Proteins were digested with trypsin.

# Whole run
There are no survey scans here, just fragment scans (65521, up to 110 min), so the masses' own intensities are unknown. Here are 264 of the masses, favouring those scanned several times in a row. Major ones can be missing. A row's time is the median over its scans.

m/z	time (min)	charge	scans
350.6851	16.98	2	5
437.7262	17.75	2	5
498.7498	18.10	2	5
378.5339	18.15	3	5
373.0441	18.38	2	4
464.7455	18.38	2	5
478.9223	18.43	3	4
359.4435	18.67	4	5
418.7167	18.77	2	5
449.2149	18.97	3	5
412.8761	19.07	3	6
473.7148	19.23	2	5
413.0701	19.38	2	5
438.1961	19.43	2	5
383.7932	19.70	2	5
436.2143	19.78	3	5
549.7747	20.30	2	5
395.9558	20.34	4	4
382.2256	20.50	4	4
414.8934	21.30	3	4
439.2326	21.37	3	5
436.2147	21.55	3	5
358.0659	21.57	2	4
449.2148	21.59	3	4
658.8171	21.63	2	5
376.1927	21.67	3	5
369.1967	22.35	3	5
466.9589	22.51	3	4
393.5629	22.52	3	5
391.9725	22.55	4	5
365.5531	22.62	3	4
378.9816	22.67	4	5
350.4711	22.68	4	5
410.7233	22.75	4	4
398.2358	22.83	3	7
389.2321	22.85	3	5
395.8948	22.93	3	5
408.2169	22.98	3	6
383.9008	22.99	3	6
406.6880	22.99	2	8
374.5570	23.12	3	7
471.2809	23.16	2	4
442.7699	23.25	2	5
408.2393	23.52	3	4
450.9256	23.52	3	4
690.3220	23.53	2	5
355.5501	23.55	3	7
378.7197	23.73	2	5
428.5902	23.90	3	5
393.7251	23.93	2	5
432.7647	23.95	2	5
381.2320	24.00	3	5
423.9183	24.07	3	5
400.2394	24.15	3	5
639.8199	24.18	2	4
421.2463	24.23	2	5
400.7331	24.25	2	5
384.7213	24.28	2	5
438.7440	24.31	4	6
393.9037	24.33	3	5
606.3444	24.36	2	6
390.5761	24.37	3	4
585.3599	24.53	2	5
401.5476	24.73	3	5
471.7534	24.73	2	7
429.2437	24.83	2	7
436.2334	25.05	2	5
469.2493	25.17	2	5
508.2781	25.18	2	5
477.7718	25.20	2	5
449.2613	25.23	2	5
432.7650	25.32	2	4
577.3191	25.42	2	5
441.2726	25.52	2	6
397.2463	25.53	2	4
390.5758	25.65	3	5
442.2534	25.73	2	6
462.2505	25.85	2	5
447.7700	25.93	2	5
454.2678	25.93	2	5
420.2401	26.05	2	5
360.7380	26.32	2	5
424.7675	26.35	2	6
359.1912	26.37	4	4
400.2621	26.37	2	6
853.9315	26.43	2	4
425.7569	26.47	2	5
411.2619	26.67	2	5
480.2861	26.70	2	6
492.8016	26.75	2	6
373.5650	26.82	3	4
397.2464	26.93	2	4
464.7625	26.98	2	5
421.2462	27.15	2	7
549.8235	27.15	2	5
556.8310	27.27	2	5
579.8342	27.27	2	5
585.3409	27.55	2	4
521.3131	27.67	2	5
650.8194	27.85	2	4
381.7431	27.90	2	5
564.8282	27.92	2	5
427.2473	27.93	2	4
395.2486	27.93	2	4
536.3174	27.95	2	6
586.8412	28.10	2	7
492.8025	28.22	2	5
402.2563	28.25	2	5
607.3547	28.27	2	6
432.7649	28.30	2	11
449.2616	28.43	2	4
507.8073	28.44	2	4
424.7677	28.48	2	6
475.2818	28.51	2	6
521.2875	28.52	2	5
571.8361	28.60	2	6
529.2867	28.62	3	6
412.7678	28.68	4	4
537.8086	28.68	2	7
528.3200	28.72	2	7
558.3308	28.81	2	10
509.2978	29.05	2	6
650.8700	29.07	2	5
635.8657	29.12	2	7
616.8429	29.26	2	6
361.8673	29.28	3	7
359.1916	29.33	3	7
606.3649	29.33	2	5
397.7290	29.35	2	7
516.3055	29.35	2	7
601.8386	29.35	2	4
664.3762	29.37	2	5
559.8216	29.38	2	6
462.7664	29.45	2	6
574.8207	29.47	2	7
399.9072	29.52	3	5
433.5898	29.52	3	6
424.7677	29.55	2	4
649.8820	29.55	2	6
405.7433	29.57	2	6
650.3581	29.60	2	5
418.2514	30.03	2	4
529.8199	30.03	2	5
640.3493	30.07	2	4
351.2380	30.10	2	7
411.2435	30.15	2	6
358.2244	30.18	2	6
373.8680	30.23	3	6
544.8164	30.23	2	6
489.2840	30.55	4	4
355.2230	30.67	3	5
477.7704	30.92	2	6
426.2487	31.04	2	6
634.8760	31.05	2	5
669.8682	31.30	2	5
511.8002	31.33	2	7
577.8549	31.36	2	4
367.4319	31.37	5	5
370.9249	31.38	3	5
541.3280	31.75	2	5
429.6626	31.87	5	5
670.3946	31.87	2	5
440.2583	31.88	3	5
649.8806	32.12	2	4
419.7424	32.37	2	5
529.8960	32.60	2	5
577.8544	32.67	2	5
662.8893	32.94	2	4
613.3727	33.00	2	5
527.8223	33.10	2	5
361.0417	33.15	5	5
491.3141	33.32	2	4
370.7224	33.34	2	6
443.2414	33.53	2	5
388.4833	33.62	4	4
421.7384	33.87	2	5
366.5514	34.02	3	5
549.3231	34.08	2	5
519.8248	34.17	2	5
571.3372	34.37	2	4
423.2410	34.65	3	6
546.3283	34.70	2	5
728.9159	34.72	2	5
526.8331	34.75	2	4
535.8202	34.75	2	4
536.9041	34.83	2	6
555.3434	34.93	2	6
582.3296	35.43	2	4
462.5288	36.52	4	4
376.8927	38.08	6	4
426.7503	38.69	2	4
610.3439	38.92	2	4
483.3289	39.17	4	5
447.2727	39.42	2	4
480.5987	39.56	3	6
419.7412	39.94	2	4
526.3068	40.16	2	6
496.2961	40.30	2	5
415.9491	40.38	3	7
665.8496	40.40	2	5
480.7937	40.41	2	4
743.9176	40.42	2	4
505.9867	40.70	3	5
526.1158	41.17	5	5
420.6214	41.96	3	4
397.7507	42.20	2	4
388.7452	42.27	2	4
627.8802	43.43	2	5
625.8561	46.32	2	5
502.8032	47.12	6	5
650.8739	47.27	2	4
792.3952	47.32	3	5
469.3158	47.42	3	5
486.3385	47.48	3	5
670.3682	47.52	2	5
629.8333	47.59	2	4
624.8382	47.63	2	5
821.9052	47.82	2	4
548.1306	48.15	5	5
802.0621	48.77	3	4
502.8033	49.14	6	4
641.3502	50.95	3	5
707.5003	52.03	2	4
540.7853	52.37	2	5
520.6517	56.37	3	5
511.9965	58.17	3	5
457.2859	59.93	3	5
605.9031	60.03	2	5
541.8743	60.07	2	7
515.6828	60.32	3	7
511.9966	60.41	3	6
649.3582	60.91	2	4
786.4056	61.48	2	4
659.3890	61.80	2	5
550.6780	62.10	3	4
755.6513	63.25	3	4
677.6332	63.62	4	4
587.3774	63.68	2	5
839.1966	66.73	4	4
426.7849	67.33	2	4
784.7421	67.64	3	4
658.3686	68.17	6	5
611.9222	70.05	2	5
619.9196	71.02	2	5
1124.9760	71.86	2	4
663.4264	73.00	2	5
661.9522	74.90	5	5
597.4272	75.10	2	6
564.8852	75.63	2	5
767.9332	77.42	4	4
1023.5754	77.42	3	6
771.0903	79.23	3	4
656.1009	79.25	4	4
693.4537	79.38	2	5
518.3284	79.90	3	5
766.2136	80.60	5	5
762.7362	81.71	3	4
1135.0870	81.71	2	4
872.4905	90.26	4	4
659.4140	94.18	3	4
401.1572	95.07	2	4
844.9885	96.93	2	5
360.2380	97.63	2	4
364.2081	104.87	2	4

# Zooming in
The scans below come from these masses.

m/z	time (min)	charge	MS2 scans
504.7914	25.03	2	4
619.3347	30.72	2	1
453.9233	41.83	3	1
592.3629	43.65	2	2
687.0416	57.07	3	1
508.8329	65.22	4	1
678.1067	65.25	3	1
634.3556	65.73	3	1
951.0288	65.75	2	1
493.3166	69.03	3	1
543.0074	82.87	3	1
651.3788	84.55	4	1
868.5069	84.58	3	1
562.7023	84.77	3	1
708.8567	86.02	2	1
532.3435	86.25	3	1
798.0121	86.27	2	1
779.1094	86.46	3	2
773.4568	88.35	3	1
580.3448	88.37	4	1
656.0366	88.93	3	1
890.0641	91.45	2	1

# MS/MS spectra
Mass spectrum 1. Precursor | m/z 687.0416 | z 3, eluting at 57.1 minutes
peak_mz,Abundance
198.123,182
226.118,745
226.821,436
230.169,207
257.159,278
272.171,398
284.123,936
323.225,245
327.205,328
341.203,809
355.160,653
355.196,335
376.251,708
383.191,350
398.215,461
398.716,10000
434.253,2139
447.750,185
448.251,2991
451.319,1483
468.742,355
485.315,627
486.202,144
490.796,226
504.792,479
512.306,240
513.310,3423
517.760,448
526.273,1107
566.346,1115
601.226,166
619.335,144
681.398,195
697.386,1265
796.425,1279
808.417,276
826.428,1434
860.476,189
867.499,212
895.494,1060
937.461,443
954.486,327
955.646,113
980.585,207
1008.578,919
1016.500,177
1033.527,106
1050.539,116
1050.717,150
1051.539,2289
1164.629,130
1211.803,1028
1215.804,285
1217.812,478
What each peak is:
internal-PQ-CO 198.123
internal-PQ 226.118
b2^2 257.159
internal-PAD 284.123
b4^2 341.203
internal-PQE 355.160
b1 376.251
internal-PADV 383.191
b5^2 398.716
b6^2 448.251
y1 451.319
y5-H2O^2 468.742
a2 485.315
internal-PQEM 486.202
b7^2 504.792
b2 513.310
y6-NH3^2 517.760
y6^2 526.273
y2 566.346
internal-PQEMD 601.226
b4 681.398
y3 697.386
b5 796.425
y4-H2O 808.417
y4 826.428
a6 867.499
b6 895.494
y5-NH3 937.461
y5 954.486
a7 980.585
b7 1008.578
y6-H2O 1033.527
y6 1051.539
y7 1164.629
Peptide: [+304.2071]-AHPADVLPQEMDK[+304.2071]
Conf.: 0.99

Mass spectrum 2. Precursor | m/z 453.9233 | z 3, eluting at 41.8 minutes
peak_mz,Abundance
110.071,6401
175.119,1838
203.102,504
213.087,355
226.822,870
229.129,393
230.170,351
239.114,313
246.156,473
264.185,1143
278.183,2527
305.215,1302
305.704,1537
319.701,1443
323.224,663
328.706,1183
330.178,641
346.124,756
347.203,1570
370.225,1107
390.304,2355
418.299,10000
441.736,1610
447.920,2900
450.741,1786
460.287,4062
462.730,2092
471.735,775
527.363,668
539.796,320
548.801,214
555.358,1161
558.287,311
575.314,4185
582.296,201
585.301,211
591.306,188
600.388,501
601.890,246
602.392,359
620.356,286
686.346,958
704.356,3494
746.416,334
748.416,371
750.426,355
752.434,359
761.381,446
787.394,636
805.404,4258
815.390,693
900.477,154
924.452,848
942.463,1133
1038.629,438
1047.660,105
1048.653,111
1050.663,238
What each peak is:
H immonium 110.071
y1 175.119
y2-NH3 229.129
internal-HT 239.114
y2 246.156
b2^2 278.183
tag ion 305.215
b3-H2O^2 319.701
b3^2 328.706
y3-NH3 330.178
internal-TED 346.124
y3 347.203
a1 390.304
b1 418.299
b5-H2O^2 441.736
precursor-H2O^3 447.920
b5^2 450.741
y4 460.287
y8-H2O^2 462.730
y8^2 471.735
a2 527.363
b7-H2O^2 548.801
b2 555.358
y5-NH3 558.287
y5 575.314
y6-H2O 686.346
y6 704.356
y7-H2O 787.394
y7 805.404
b5 900.477
y8-H2O 924.452
y8 942.463
Peptide: [+304.2071]-LHTEDITAR
Conf.: 0.99

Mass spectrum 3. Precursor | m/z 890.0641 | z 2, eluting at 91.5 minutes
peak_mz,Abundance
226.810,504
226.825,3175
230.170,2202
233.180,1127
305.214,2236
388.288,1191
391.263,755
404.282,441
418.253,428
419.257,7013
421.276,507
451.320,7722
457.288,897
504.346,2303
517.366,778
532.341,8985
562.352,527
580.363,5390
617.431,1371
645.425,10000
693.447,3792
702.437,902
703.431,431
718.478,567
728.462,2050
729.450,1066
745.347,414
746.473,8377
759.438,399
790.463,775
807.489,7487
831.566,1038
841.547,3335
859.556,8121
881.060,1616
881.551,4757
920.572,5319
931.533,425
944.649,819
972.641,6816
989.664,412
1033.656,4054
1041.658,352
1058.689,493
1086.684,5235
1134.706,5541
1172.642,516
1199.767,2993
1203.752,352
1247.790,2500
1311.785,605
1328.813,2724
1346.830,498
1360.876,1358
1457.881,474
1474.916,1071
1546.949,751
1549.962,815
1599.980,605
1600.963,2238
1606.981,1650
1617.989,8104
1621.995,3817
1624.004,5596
What each peak is:
tag ion 305.214
a1 391.263
b1 419.257
y1 451.320
a2 504.346
b2 532.341
y2-H2O 562.352
y2 580.363
a3 617.431
b3 645.425
y3 693.447
a4 718.478
b4-H2O 728.462
b4-NH3 729.450
b4 746.473
y4-NH3 790.463
y4 807.489
a5 831.566
b5-H2O 841.547
b5 859.556
precursor-H2O^2 881.060
precursor-NH3^2 881.551
y5 920.572
a6 944.649
b6 972.641
y6 1033.656
a7 1058.689
b7 1086.684
y7 1134.706
b8 1199.767
y8 1247.790
b9-NH3 1311.785
b9 1328.813
y9 1360.876
Peptide: [+304.2071]-NLLTLLNLEK[+304.2071]
Conf.: 0.99

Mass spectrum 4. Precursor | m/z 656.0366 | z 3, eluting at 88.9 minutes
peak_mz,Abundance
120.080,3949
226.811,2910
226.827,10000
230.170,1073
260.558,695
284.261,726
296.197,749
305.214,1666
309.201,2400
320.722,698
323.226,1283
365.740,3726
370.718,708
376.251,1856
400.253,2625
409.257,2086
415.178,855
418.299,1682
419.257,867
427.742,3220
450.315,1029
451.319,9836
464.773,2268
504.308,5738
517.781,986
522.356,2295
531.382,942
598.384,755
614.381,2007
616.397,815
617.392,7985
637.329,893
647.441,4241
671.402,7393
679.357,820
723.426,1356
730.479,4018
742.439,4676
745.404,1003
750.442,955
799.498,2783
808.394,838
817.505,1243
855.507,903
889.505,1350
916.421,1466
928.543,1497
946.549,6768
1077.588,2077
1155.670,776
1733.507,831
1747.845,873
What each peak is:
F immonium 120.080
tag ion 305.214
b1 376.251
y1 451.319
b2 504.308
y2 614.381
b3 617.392
y3 671.402
b4 730.479
y4 742.439
b5-H2O 799.498
b5 817.505
y5 889.505
b6-H2O 928.543
b6 946.549
b7 1077.588
Peptide: [+304.2071]-AQILSEMFAGYK[+304.2071]
Conf.: 0.99

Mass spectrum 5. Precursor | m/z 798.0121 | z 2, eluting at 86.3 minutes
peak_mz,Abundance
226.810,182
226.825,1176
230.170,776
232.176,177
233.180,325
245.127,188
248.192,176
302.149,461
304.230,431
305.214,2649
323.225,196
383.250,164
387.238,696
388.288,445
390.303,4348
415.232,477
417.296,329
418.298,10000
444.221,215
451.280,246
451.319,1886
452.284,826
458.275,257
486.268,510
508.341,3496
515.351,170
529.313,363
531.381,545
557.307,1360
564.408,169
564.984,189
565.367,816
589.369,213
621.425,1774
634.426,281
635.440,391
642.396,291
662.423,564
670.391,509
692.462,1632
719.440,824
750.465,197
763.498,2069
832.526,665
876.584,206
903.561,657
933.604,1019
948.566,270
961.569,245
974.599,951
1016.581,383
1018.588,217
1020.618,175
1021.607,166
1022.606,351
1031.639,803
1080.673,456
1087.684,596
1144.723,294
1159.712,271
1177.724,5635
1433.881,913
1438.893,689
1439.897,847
What each peak is:
internal-PF 245.127
internal-PFG 302.149
tag ion 305.214
a1 390.303
internal-PFGI 415.232
b1 418.298
y1 451.319
internal-PFGIA 486.268
y2 508.341
b2 515.351
internal-PFGIAA 557.307
y9^2 589.369
y3 621.425
a3 634.426
b3 662.423
y4 692.462
b4 719.440
y5 763.498
b5 832.526
y6 876.584
b6 903.561
y7 933.604
b7 974.599
y8 1080.673
b8 1087.684
y9 1177.724
Peptide: [+304.2071]-IPFGIAAIGK[+304.2071]
Conf.: 0.99

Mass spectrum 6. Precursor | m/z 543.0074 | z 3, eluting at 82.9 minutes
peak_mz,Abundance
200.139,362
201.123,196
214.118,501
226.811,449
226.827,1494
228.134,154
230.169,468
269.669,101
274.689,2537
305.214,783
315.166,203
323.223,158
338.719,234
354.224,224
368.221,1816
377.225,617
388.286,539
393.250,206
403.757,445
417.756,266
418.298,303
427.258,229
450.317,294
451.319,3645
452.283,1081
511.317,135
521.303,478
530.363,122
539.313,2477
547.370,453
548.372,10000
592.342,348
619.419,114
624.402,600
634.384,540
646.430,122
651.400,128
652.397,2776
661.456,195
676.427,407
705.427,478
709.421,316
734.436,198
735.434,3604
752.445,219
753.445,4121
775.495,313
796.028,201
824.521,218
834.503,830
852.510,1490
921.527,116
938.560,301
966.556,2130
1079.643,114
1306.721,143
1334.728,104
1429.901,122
What each peak is:
internal-NL-CO 200.139
internal-SL 201.123
internal-VN 214.118
internal-NL 228.134
y2^2 274.689
tag ion 305.214
internal-TVN 315.166
y1 451.319
b1 452.283
a2 511.317
b2-H2O 521.303
y2-H2O 530.363
b2 539.313
y2 548.372
a3 624.402
b3-H2O 634.384
b3 652.397
y3 661.456
b4-H2O 735.434
b4 753.445
y4 775.495
a5 824.521
b5-H2O 834.503
b5 852.510
a6 938.560
b6 966.556
b7 1079.643
Peptide: [+304.2071]-FSLTVNLPK[+304.2071]
Conf.: 0.99

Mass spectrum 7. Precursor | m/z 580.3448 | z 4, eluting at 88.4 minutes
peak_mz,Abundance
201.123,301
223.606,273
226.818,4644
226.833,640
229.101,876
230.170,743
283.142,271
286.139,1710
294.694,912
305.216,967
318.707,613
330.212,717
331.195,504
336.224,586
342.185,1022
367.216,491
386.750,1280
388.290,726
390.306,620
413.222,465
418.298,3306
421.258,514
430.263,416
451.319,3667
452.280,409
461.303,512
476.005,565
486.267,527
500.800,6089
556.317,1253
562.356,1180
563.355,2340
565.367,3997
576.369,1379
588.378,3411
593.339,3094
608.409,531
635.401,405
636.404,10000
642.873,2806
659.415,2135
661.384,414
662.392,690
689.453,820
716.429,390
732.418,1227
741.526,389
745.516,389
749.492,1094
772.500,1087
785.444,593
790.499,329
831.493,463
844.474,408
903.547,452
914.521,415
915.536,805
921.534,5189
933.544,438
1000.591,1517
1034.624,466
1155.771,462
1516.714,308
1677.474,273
What each peak is:
internal-PM 229.101
internal-GQP 283.142
internal-IGD 286.139
y2^2 294.694
tag ion 305.216
y3^2 330.212
internal-PML 342.185
y4^2 386.750
a1 390.306
internal-PMLA 413.222
b1 418.298
y1 451.319
y6^2 500.800
y7-NH3^2 556.317
b2 565.367
y2 588.378
y8^2 593.339
a3 608.409
b3 636.404
y9^2 642.873
y3 659.415
b4 749.492
y4 772.500
y12^2 785.444
y5 903.547
b6 921.534
y6 1000.591
b7 1034.624
Peptide: [+304.2071]-IFAIGDIVGQPMLAHK[+304.2071]
Conf.: 0.99

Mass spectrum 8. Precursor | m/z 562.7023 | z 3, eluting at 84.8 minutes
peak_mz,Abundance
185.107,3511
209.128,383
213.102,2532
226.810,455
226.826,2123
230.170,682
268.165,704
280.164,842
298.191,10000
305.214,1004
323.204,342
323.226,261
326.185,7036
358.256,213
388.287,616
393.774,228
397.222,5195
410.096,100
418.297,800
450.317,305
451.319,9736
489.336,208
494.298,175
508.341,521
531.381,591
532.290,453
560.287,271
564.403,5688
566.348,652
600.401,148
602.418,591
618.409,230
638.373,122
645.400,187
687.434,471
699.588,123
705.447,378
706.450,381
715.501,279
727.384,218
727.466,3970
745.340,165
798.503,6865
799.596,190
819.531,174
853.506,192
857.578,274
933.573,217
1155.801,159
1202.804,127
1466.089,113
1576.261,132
What each peak is:
tag ion 305.214
y3^2 323.204
y1 451.319
b2 489.336
y2 508.341
b3 602.418
y3 645.400
b4 715.501
b6 857.578
Peptide: [+304.2071]-ALLLAALAHGK[+304.2071]
Conf.: 0.95

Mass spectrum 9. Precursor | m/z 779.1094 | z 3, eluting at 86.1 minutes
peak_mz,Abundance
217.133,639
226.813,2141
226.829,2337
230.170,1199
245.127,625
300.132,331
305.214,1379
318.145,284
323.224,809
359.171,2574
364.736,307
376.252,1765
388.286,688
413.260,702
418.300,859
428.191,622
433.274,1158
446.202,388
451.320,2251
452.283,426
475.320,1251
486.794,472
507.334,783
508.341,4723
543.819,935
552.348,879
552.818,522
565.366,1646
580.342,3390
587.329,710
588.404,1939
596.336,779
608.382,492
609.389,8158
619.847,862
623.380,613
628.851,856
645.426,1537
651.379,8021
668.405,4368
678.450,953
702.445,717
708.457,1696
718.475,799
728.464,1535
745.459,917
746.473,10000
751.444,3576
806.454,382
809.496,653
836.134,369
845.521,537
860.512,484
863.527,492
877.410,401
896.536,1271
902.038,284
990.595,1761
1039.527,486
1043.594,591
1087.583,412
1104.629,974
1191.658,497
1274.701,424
What each peak is:
internal-PF-CO 217.133
internal-PF 245.127
tag ion 305.214
internal-PFN 359.171
internal-PFNS 446.202
y1 451.320
b2 475.320
y2 508.341
b3 588.404
y3 609.389
b4 645.426
y4 708.457
a5 718.475
b5-H2O 728.464
b5 746.473
y6 896.536
b7 990.595
b8 1104.629
b9 1191.658
b10-H2O 1274.701
Peptide: [+304.2071]-GLLGTPFNSTFSTVTGK[+304.2071]
Conf.: 0.99

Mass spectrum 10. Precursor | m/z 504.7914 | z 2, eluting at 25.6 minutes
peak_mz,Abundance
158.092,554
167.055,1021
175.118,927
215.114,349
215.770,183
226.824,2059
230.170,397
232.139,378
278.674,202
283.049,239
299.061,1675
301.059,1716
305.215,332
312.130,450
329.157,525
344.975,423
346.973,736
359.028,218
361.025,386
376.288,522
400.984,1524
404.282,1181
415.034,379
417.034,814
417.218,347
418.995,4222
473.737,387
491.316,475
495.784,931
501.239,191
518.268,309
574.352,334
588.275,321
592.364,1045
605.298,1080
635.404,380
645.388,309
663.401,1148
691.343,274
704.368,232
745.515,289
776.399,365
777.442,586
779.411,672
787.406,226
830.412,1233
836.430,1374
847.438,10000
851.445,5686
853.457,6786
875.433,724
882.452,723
What each peak is:
y1-NH3 158.092
y1 175.118
y2-NH3 215.114
y2 232.139
tag ion 305.215
y3-NH3 329.157
a1 376.288
b1 404.282
y4 417.218
b2 491.316
precursor-H2O^2 495.784
y5-NH3 501.239
y5 518.268
b3-H2O 574.352
y6-NH3 588.275
b3 592.364
y6 605.298
a4 635.404
b4-H2O 645.388
b4 663.401
b5 777.442
Peptide: [+304.2071]-VSTANGR
Conf.: 0.99

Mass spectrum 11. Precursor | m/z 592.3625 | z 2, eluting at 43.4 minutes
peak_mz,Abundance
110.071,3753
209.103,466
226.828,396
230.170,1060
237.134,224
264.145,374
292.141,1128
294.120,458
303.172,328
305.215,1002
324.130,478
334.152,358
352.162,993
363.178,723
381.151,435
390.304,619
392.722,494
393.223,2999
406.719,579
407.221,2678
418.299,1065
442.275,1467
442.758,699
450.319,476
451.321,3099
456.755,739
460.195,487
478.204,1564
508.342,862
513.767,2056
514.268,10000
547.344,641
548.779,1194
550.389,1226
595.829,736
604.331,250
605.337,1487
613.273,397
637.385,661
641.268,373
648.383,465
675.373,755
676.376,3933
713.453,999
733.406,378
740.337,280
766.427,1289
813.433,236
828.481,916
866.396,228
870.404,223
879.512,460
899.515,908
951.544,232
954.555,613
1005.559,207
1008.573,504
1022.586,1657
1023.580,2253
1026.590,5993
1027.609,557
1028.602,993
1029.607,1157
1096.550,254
What each peak is: none
Peptide: no peptide assigned

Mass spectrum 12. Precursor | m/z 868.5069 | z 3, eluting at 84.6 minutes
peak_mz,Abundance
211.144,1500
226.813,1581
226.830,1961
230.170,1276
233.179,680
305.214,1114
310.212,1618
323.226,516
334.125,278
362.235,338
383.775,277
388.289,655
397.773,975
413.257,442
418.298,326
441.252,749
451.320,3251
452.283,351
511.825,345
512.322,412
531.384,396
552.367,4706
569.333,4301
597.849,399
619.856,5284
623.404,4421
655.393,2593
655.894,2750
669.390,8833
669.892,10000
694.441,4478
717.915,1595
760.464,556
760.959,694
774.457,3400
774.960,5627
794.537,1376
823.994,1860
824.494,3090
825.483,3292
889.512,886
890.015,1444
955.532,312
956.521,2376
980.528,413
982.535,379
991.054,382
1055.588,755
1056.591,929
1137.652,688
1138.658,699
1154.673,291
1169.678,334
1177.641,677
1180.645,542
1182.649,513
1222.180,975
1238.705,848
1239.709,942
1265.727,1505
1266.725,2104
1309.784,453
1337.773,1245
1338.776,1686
What each peak is:
internal-PL 211.144
tag ion 305.214
internal-VPL 310.212
internal-MMA 334.125
b1 362.235
b2^2 397.773
internal-PLVM 441.252
y1 451.320
y2 552.367
b5^2 569.333
b6^2 619.856
y3 623.404
b7^2 669.390
b7^2+i 669.892
y4 694.441
b8^2 717.915
b9^2 774.457
b9^2+i 774.960
b2 794.537
b10^2 823.994
b10^2+i 824.494
y5 825.483
b11^2 889.512
b11^2+i 890.015
y6 956.521
y7 1055.588
y7+i 1056.591
b5 1137.652
b5+i 1138.658
b6 1238.705
b6+i 1239.709
y9 1265.727
y9+i 1266.725
a7 1309.784
b7 1337.773
b7+i 1338.776
Peptide: [+304.2071]-GK[+304.2071]PMDTVPLVMMAATK[+304.2071] via the M+1 peak
Conf.: 0.99

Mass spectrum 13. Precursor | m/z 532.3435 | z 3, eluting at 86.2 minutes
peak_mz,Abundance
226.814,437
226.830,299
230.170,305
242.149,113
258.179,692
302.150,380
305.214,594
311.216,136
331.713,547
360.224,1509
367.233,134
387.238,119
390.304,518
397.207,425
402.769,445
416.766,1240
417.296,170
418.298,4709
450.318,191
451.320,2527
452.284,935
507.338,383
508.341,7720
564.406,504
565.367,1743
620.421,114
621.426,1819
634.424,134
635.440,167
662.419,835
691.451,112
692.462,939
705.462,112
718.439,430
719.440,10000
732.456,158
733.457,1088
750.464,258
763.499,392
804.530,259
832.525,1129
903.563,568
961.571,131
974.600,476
The same neutral mass as scan 5, in a different charge state and at about the same time. The peaks in common include that scan's b5, b6, b7, y1, y2, y3, y4 and y5.
What each peak is:
internal-GIA 242.149
internal-PFG 302.150
tag ion 305.214
y3^2 311.216
a1 390.304
b1 418.298
y1 451.320
y2 508.341
y3 621.426
a3 634.424
b3 662.419
y4 692.462
b4 719.440
y5 763.499
a5 804.530
b5 832.525
b6 903.563
b7 974.600
Peptide: [+304.2071]-IPFGIAAIGK[+304.2071]
Conf.: 0.99

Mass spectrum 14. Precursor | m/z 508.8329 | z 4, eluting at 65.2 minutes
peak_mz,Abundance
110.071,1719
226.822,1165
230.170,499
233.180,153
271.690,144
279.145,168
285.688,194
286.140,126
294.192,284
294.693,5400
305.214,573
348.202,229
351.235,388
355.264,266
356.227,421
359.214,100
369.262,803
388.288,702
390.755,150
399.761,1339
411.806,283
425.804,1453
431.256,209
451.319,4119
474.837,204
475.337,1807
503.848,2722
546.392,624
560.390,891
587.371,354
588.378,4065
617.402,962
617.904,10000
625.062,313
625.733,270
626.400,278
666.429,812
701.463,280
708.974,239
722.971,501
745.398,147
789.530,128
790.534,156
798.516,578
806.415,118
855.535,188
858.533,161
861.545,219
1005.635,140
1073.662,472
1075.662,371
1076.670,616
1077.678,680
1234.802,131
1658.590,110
What each peak is:
H immonium 110.071
internal-GLD 286.140
y2^2 294.693
tag ion 305.214
internal-PIH 348.202
y3^2 351.235
b1^2 369.262
y4^2 399.761
b2^2 425.804
y1 451.319
b3^2 475.337
b4^2 503.848
b5^2 560.390
y2 588.378
b6^2 617.904
b7^2 666.429
y3 701.463
b8^2 722.971
y4 798.516
b6 1234.802
Peptide: [+304.2071]-K[+304.2071]LVGLDPIHK[+304.2071]
Conf.: 0.99

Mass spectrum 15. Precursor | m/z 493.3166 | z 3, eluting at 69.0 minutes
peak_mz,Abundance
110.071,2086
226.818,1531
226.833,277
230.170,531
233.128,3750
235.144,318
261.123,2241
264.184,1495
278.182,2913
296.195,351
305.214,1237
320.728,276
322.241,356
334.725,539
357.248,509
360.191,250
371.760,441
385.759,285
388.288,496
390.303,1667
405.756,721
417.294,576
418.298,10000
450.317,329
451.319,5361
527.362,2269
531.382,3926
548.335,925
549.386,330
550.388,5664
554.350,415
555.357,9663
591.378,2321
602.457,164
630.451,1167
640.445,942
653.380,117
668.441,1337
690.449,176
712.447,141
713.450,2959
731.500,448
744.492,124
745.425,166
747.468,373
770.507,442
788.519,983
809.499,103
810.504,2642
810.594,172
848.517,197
What each peak is:
H immonium 110.071
internal-PY-CO 233.128
internal-PY 261.123
b2^2 278.182
tag ion 305.214
b3^2 334.725
internal-PYV 360.191
a1 390.303
y4^2 405.756
b1 418.298
y1 451.319
a2 527.362
y2 550.388
b2 555.357
a3 640.445
b3 668.441
y3 713.450
y4 810.504
Peptide: [+304.2071]-LHIPYVK[+304.2071]
Conf.: 0.99

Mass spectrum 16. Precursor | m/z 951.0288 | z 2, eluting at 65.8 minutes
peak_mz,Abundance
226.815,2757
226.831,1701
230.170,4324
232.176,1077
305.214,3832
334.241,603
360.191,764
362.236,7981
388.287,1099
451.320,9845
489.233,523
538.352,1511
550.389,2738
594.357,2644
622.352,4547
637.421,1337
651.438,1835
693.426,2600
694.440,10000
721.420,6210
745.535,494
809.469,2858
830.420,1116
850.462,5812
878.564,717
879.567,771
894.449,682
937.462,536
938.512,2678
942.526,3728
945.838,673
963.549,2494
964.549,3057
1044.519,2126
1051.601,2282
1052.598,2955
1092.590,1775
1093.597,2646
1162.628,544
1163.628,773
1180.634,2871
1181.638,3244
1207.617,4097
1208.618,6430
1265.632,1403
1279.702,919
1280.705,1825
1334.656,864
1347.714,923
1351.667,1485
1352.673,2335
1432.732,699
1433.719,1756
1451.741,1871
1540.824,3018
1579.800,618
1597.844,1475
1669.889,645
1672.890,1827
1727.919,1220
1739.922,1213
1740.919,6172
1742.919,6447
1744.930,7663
What each peak is:
tag ion 305.214
a1 334.241
internal-PYV 360.191
b1 362.236
y1 451.320
internal-PYVE 489.233
y2 550.389
a3 594.357
b3 622.352
y3 637.421
a4 693.426
y4 694.440
b4 721.420
y5 809.469
b5 850.462
y6 938.512
b6 963.549
y7 1051.601
y7+i 1052.598
b7 1092.590
y8-H2O 1162.628
y8-H2O+i 1163.628
y8 1180.634
y8+i 1181.638
b8 1207.617
y9 1279.702
b10 1351.667
b10+i 1352.673
b11-H2O 1432.732
Peptide: [+304.2071]-GPYVELEDGSVK[+304.2071]
Conf.: 0.99

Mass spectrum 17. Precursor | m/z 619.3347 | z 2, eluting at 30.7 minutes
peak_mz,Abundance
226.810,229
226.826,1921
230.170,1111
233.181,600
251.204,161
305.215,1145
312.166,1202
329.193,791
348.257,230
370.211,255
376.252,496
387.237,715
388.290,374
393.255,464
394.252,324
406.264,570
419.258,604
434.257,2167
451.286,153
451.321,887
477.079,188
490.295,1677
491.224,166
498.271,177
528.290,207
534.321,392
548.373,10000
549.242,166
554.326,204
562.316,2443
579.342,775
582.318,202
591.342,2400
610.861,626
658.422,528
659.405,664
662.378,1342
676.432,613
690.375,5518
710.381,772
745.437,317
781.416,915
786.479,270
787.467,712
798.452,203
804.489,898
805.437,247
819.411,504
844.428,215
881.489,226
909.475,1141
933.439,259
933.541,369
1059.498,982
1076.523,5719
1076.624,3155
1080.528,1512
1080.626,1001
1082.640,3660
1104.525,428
What each peak is:
tag ion 305.215
y3-NH3 312.166
y3 329.193
b1 419.258
y5 528.290
a2 554.326
b2 582.318
b4 710.381
b5 781.416
y8 819.411
b6 909.475
Peptide: [+304.2071]-NYGAAQPGR
Conf.: 0.90

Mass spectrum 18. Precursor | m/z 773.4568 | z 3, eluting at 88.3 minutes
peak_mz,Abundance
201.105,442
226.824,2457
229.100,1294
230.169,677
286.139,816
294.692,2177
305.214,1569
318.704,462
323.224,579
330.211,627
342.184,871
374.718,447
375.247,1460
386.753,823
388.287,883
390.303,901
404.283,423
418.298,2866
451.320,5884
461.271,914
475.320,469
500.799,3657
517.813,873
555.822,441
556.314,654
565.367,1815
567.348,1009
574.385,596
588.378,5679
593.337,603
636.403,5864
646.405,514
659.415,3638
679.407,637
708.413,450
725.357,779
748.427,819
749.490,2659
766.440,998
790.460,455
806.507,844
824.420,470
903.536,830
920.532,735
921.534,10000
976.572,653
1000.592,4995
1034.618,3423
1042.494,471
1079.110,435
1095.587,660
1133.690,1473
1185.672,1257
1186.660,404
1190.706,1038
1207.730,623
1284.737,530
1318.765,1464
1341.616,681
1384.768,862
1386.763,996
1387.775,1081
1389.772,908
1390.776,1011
Same neutral mass as scan 7, in a different charge state and at about the same time. The peaks in common include scan 7's y2^2, y3, y3^2, y4^2, y5, y6, y6^2 and y8^2.
What each peak is:
internal-PM-CO 201.105
internal-PM 229.100
internal-IGD 286.139
y2^2 294.692
tag ion 305.214
y3^2 330.211
internal-PML 342.184
y4^2 386.753
a1 390.303
b1 418.298
y1 451.320
y6^2 500.799
y7-NH3^2 556.314
b2 565.367
y2 588.378
y8^2 593.337
b3 636.403
y3 659.415
b4 749.490
b5 806.507
y5 903.536
b6 921.534
y6 1000.592
b7 1034.618
b8 1133.690
y8 1185.672
b9 1190.706
y9 1284.737
b10 1318.765
Peptide: [+304.2071]-IFAIGDIVGQPMLAHK[+304.2071]
Conf.: 0.99

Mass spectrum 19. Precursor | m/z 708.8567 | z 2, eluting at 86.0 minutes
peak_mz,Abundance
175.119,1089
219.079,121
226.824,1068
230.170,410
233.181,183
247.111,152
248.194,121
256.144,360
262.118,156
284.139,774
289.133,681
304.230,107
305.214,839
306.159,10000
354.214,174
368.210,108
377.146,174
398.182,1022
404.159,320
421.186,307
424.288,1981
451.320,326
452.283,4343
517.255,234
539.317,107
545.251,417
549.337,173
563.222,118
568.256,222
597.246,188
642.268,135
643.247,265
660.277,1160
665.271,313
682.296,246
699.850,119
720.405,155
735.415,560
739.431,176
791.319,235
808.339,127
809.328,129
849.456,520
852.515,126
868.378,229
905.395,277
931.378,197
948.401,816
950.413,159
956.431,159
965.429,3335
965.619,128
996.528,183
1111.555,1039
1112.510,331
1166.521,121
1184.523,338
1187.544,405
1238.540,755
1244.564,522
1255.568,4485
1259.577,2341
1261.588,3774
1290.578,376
What each peak is:
y1 175.119
internal-PW-CO 256.144
internal-NF 262.118
internal-PW 284.139
y2-NH3 289.133
tag ion 305.214
y2 306.159
internal-NFD 377.146
internal-PWN 398.182
y3-NH3 404.159
y3 421.186
a1 424.288
b1 452.283
internal-PWNF 545.251
b2 549.337
internal-WNFD 563.222
y4 568.256
internal-PWNFD 660.277
y5-NH3 665.271
y5 682.296
precursor-H2O^2 699.850
b3 735.415
internal-PWNFDM 791.319
b4 849.456
y6 868.378
y7-NH3 948.401
y7 965.429
b5 996.528
b6 1111.555
Peptide: [+304.2071]-FPWNFDMR
Conf.: 0.99

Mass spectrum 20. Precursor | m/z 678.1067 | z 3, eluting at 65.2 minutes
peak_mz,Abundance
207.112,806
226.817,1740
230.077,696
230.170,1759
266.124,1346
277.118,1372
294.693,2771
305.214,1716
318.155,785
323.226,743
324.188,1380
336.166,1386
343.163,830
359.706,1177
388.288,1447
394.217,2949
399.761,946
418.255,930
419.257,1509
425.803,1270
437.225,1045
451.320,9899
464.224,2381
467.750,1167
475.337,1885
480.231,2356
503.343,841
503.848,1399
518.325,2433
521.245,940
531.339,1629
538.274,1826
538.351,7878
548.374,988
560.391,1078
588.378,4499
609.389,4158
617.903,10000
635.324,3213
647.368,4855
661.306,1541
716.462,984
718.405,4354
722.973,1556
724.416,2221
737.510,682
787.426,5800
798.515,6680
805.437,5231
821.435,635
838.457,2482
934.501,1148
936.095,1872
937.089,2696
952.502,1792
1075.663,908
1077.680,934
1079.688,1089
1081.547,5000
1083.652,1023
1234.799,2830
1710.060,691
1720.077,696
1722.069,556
Same neutral mass as scan 14, at another charge and at about the same time. Recurring here: that scan's b6, b6^2, b8^2, y1, y2, y2^2, y4 and y4^2.
What each peak is:
y2^2 294.693
tag ion 305.214
y4^2 399.761
b2^2 425.803
y1 451.320
b3^2 475.337
b4^2 503.848
b5^2 560.391
y2 588.378
b6-NH3^2 609.389
b6^2 617.903
b8^2 722.973
b1 737.510
y4 798.515
y7 1083.652
b6 1234.799
Peptide: [+304.2071]-K[+304.2071]LVGLDPIHK[+304.2071]
Conf.: 0.99
Probable second peptide in the scan: [+304.2071]-NVEASFELNDASK[+304.2071] [z=3] - b2 518.325, y2 538.351, b3 647.368, b4 718.405, y4 724.416, b5 805.437, y5 838.457, b6 952.502, b7 1081.547

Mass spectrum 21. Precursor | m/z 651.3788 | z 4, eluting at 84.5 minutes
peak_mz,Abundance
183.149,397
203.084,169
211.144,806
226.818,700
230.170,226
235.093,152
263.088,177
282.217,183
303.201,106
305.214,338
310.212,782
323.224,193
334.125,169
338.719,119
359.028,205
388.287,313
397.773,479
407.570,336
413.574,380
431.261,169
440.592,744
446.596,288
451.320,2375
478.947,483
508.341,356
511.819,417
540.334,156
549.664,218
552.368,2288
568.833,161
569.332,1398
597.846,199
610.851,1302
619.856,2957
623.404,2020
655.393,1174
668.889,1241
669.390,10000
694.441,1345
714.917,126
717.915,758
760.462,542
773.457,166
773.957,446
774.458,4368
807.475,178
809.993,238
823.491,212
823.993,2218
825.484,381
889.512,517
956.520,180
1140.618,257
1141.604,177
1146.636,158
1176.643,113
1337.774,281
What each peak is:
internal-PL-CO 183.149
internal-MA 203.084
internal-PL 211.144
internal-MM-CO 235.093
internal-MM 263.088
y3-H2O^2 303.201
tag ion 305.214
internal-VPL 310.212
internal-MMA 334.125
y4-H2O^2 338.719
b2^2 397.773
y1 451.320
b4^2 511.819
y2 552.368
b5^2 569.332
b6-H2O^2 610.851
b6^2 619.856
y3 623.404
b7^2 669.390
y4 694.441
b8^2 717.915
b9^2 774.458
y5-H2O 807.475
b10^2 823.993
y5 825.484
b11^2 889.512
y6 956.520
b7 1337.774
Peptide: [+304.2071]-GK[+304.2071]PMDTVPLVMMAATK[+304.2071]
Conf.: 0.99

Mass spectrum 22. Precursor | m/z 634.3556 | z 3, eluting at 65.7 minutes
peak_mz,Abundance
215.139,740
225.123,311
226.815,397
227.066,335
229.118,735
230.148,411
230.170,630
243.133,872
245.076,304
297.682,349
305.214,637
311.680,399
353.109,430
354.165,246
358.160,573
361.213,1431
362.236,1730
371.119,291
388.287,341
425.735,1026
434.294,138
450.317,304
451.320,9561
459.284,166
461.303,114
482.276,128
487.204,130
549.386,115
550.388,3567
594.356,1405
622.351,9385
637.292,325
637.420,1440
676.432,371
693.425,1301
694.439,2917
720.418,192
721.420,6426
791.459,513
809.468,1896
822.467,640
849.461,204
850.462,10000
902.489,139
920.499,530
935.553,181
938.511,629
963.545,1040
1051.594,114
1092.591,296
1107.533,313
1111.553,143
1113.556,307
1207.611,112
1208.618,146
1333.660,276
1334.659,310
Same neutral mass as scan 16, in a different charge state and at about the same time. Recurring here: scan 16's b8, y1, y2, y3, y4, y5, y6 and y7.
What each peak is:
internal-EL-CO 215.139
internal-EL-H2O 225.123
internal-ED-H2O 227.066
internal-VE 229.118
internal-EL 243.133
internal-ED 245.076
tag ion 305.214
internal-LED 358.160
b1 362.236
y1-NH3 434.294
y1 451.320
b2 459.284
internal-ELED 487.204
y2 550.388
a3 594.356
b3 622.351
y3 637.420
y4-H2O 676.432
a4 693.425
y4 694.439
b4 721.420
y5-H2O 791.459
y5 809.468
a5 822.467
b5 850.462
y6-H2O 920.499
a6 935.553
y6 938.511
b6 963.545
y7 1051.594
b7 1092.591
b8 1207.611
b8+i 1208.618
b10-H2O 1333.660
b10-H2O+i 1334.659
Peptide: [+304.2071]-GPYVELEDGSVK[+304.2071]
Conf.: 0.99

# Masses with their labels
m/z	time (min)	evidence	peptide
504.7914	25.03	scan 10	[+304.2071]-VSTANGR
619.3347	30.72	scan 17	[+304.2071]-NYGAAQPGR
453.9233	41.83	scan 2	[+304.2071]-LHTEDITAR
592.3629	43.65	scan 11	unlabelled
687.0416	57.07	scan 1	[+304.2071]-AHPADVLPQEMDK[+304.2071]
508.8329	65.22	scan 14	[+304.2071]-K[+304.2071]LVGLDPIHK[+304.2071]
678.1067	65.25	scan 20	[+304.2071]-K[+304.2071]LVGLDPIHK[+304.2071]
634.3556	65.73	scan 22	[+304.2071]-GPYVELEDGSVK[+304.2071]
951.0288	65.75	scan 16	[+304.2071]-GPYVELEDGSVK[+304.2071]
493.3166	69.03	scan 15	[+304.2071]-LHIPYVK[+304.2071]
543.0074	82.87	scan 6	[+304.2071]-FSLTVNLPK[+304.2071]
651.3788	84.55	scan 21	[+304.2071]-GK[+304.2071]PMDTVPLVMMAATK[+304.2071]
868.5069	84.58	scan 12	[+304.2071]-GK[+304.2071]PMDTVPLVMMAATK[+304.2071] via the M+1 peak
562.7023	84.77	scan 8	[+304.2071]-ALLLAALAHGK[+304.2071]
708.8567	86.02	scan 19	[+304.2071]-FPWNFDMR
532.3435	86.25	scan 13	[+304.2071]-IPFGIAAIGK[+304.2071]
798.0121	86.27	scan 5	[+304.2071]-IPFGIAAIGK[+304.2071]
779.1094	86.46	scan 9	[+304.2071]-GLLGTPFNSTFSTVTGK[+304.2071]
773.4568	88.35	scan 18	[+304.2071]-IFAIGDIVGQPMLAHK[+304.2071]
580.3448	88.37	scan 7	[+304.2071]-IFAIGDIVGQPMLAHK[+304.2071]
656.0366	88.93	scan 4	[+304.2071]-AQILSEMFAGYK[+304.2071]
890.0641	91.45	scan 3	[+304.2071]-NLLTLLNLEK[+304.2071]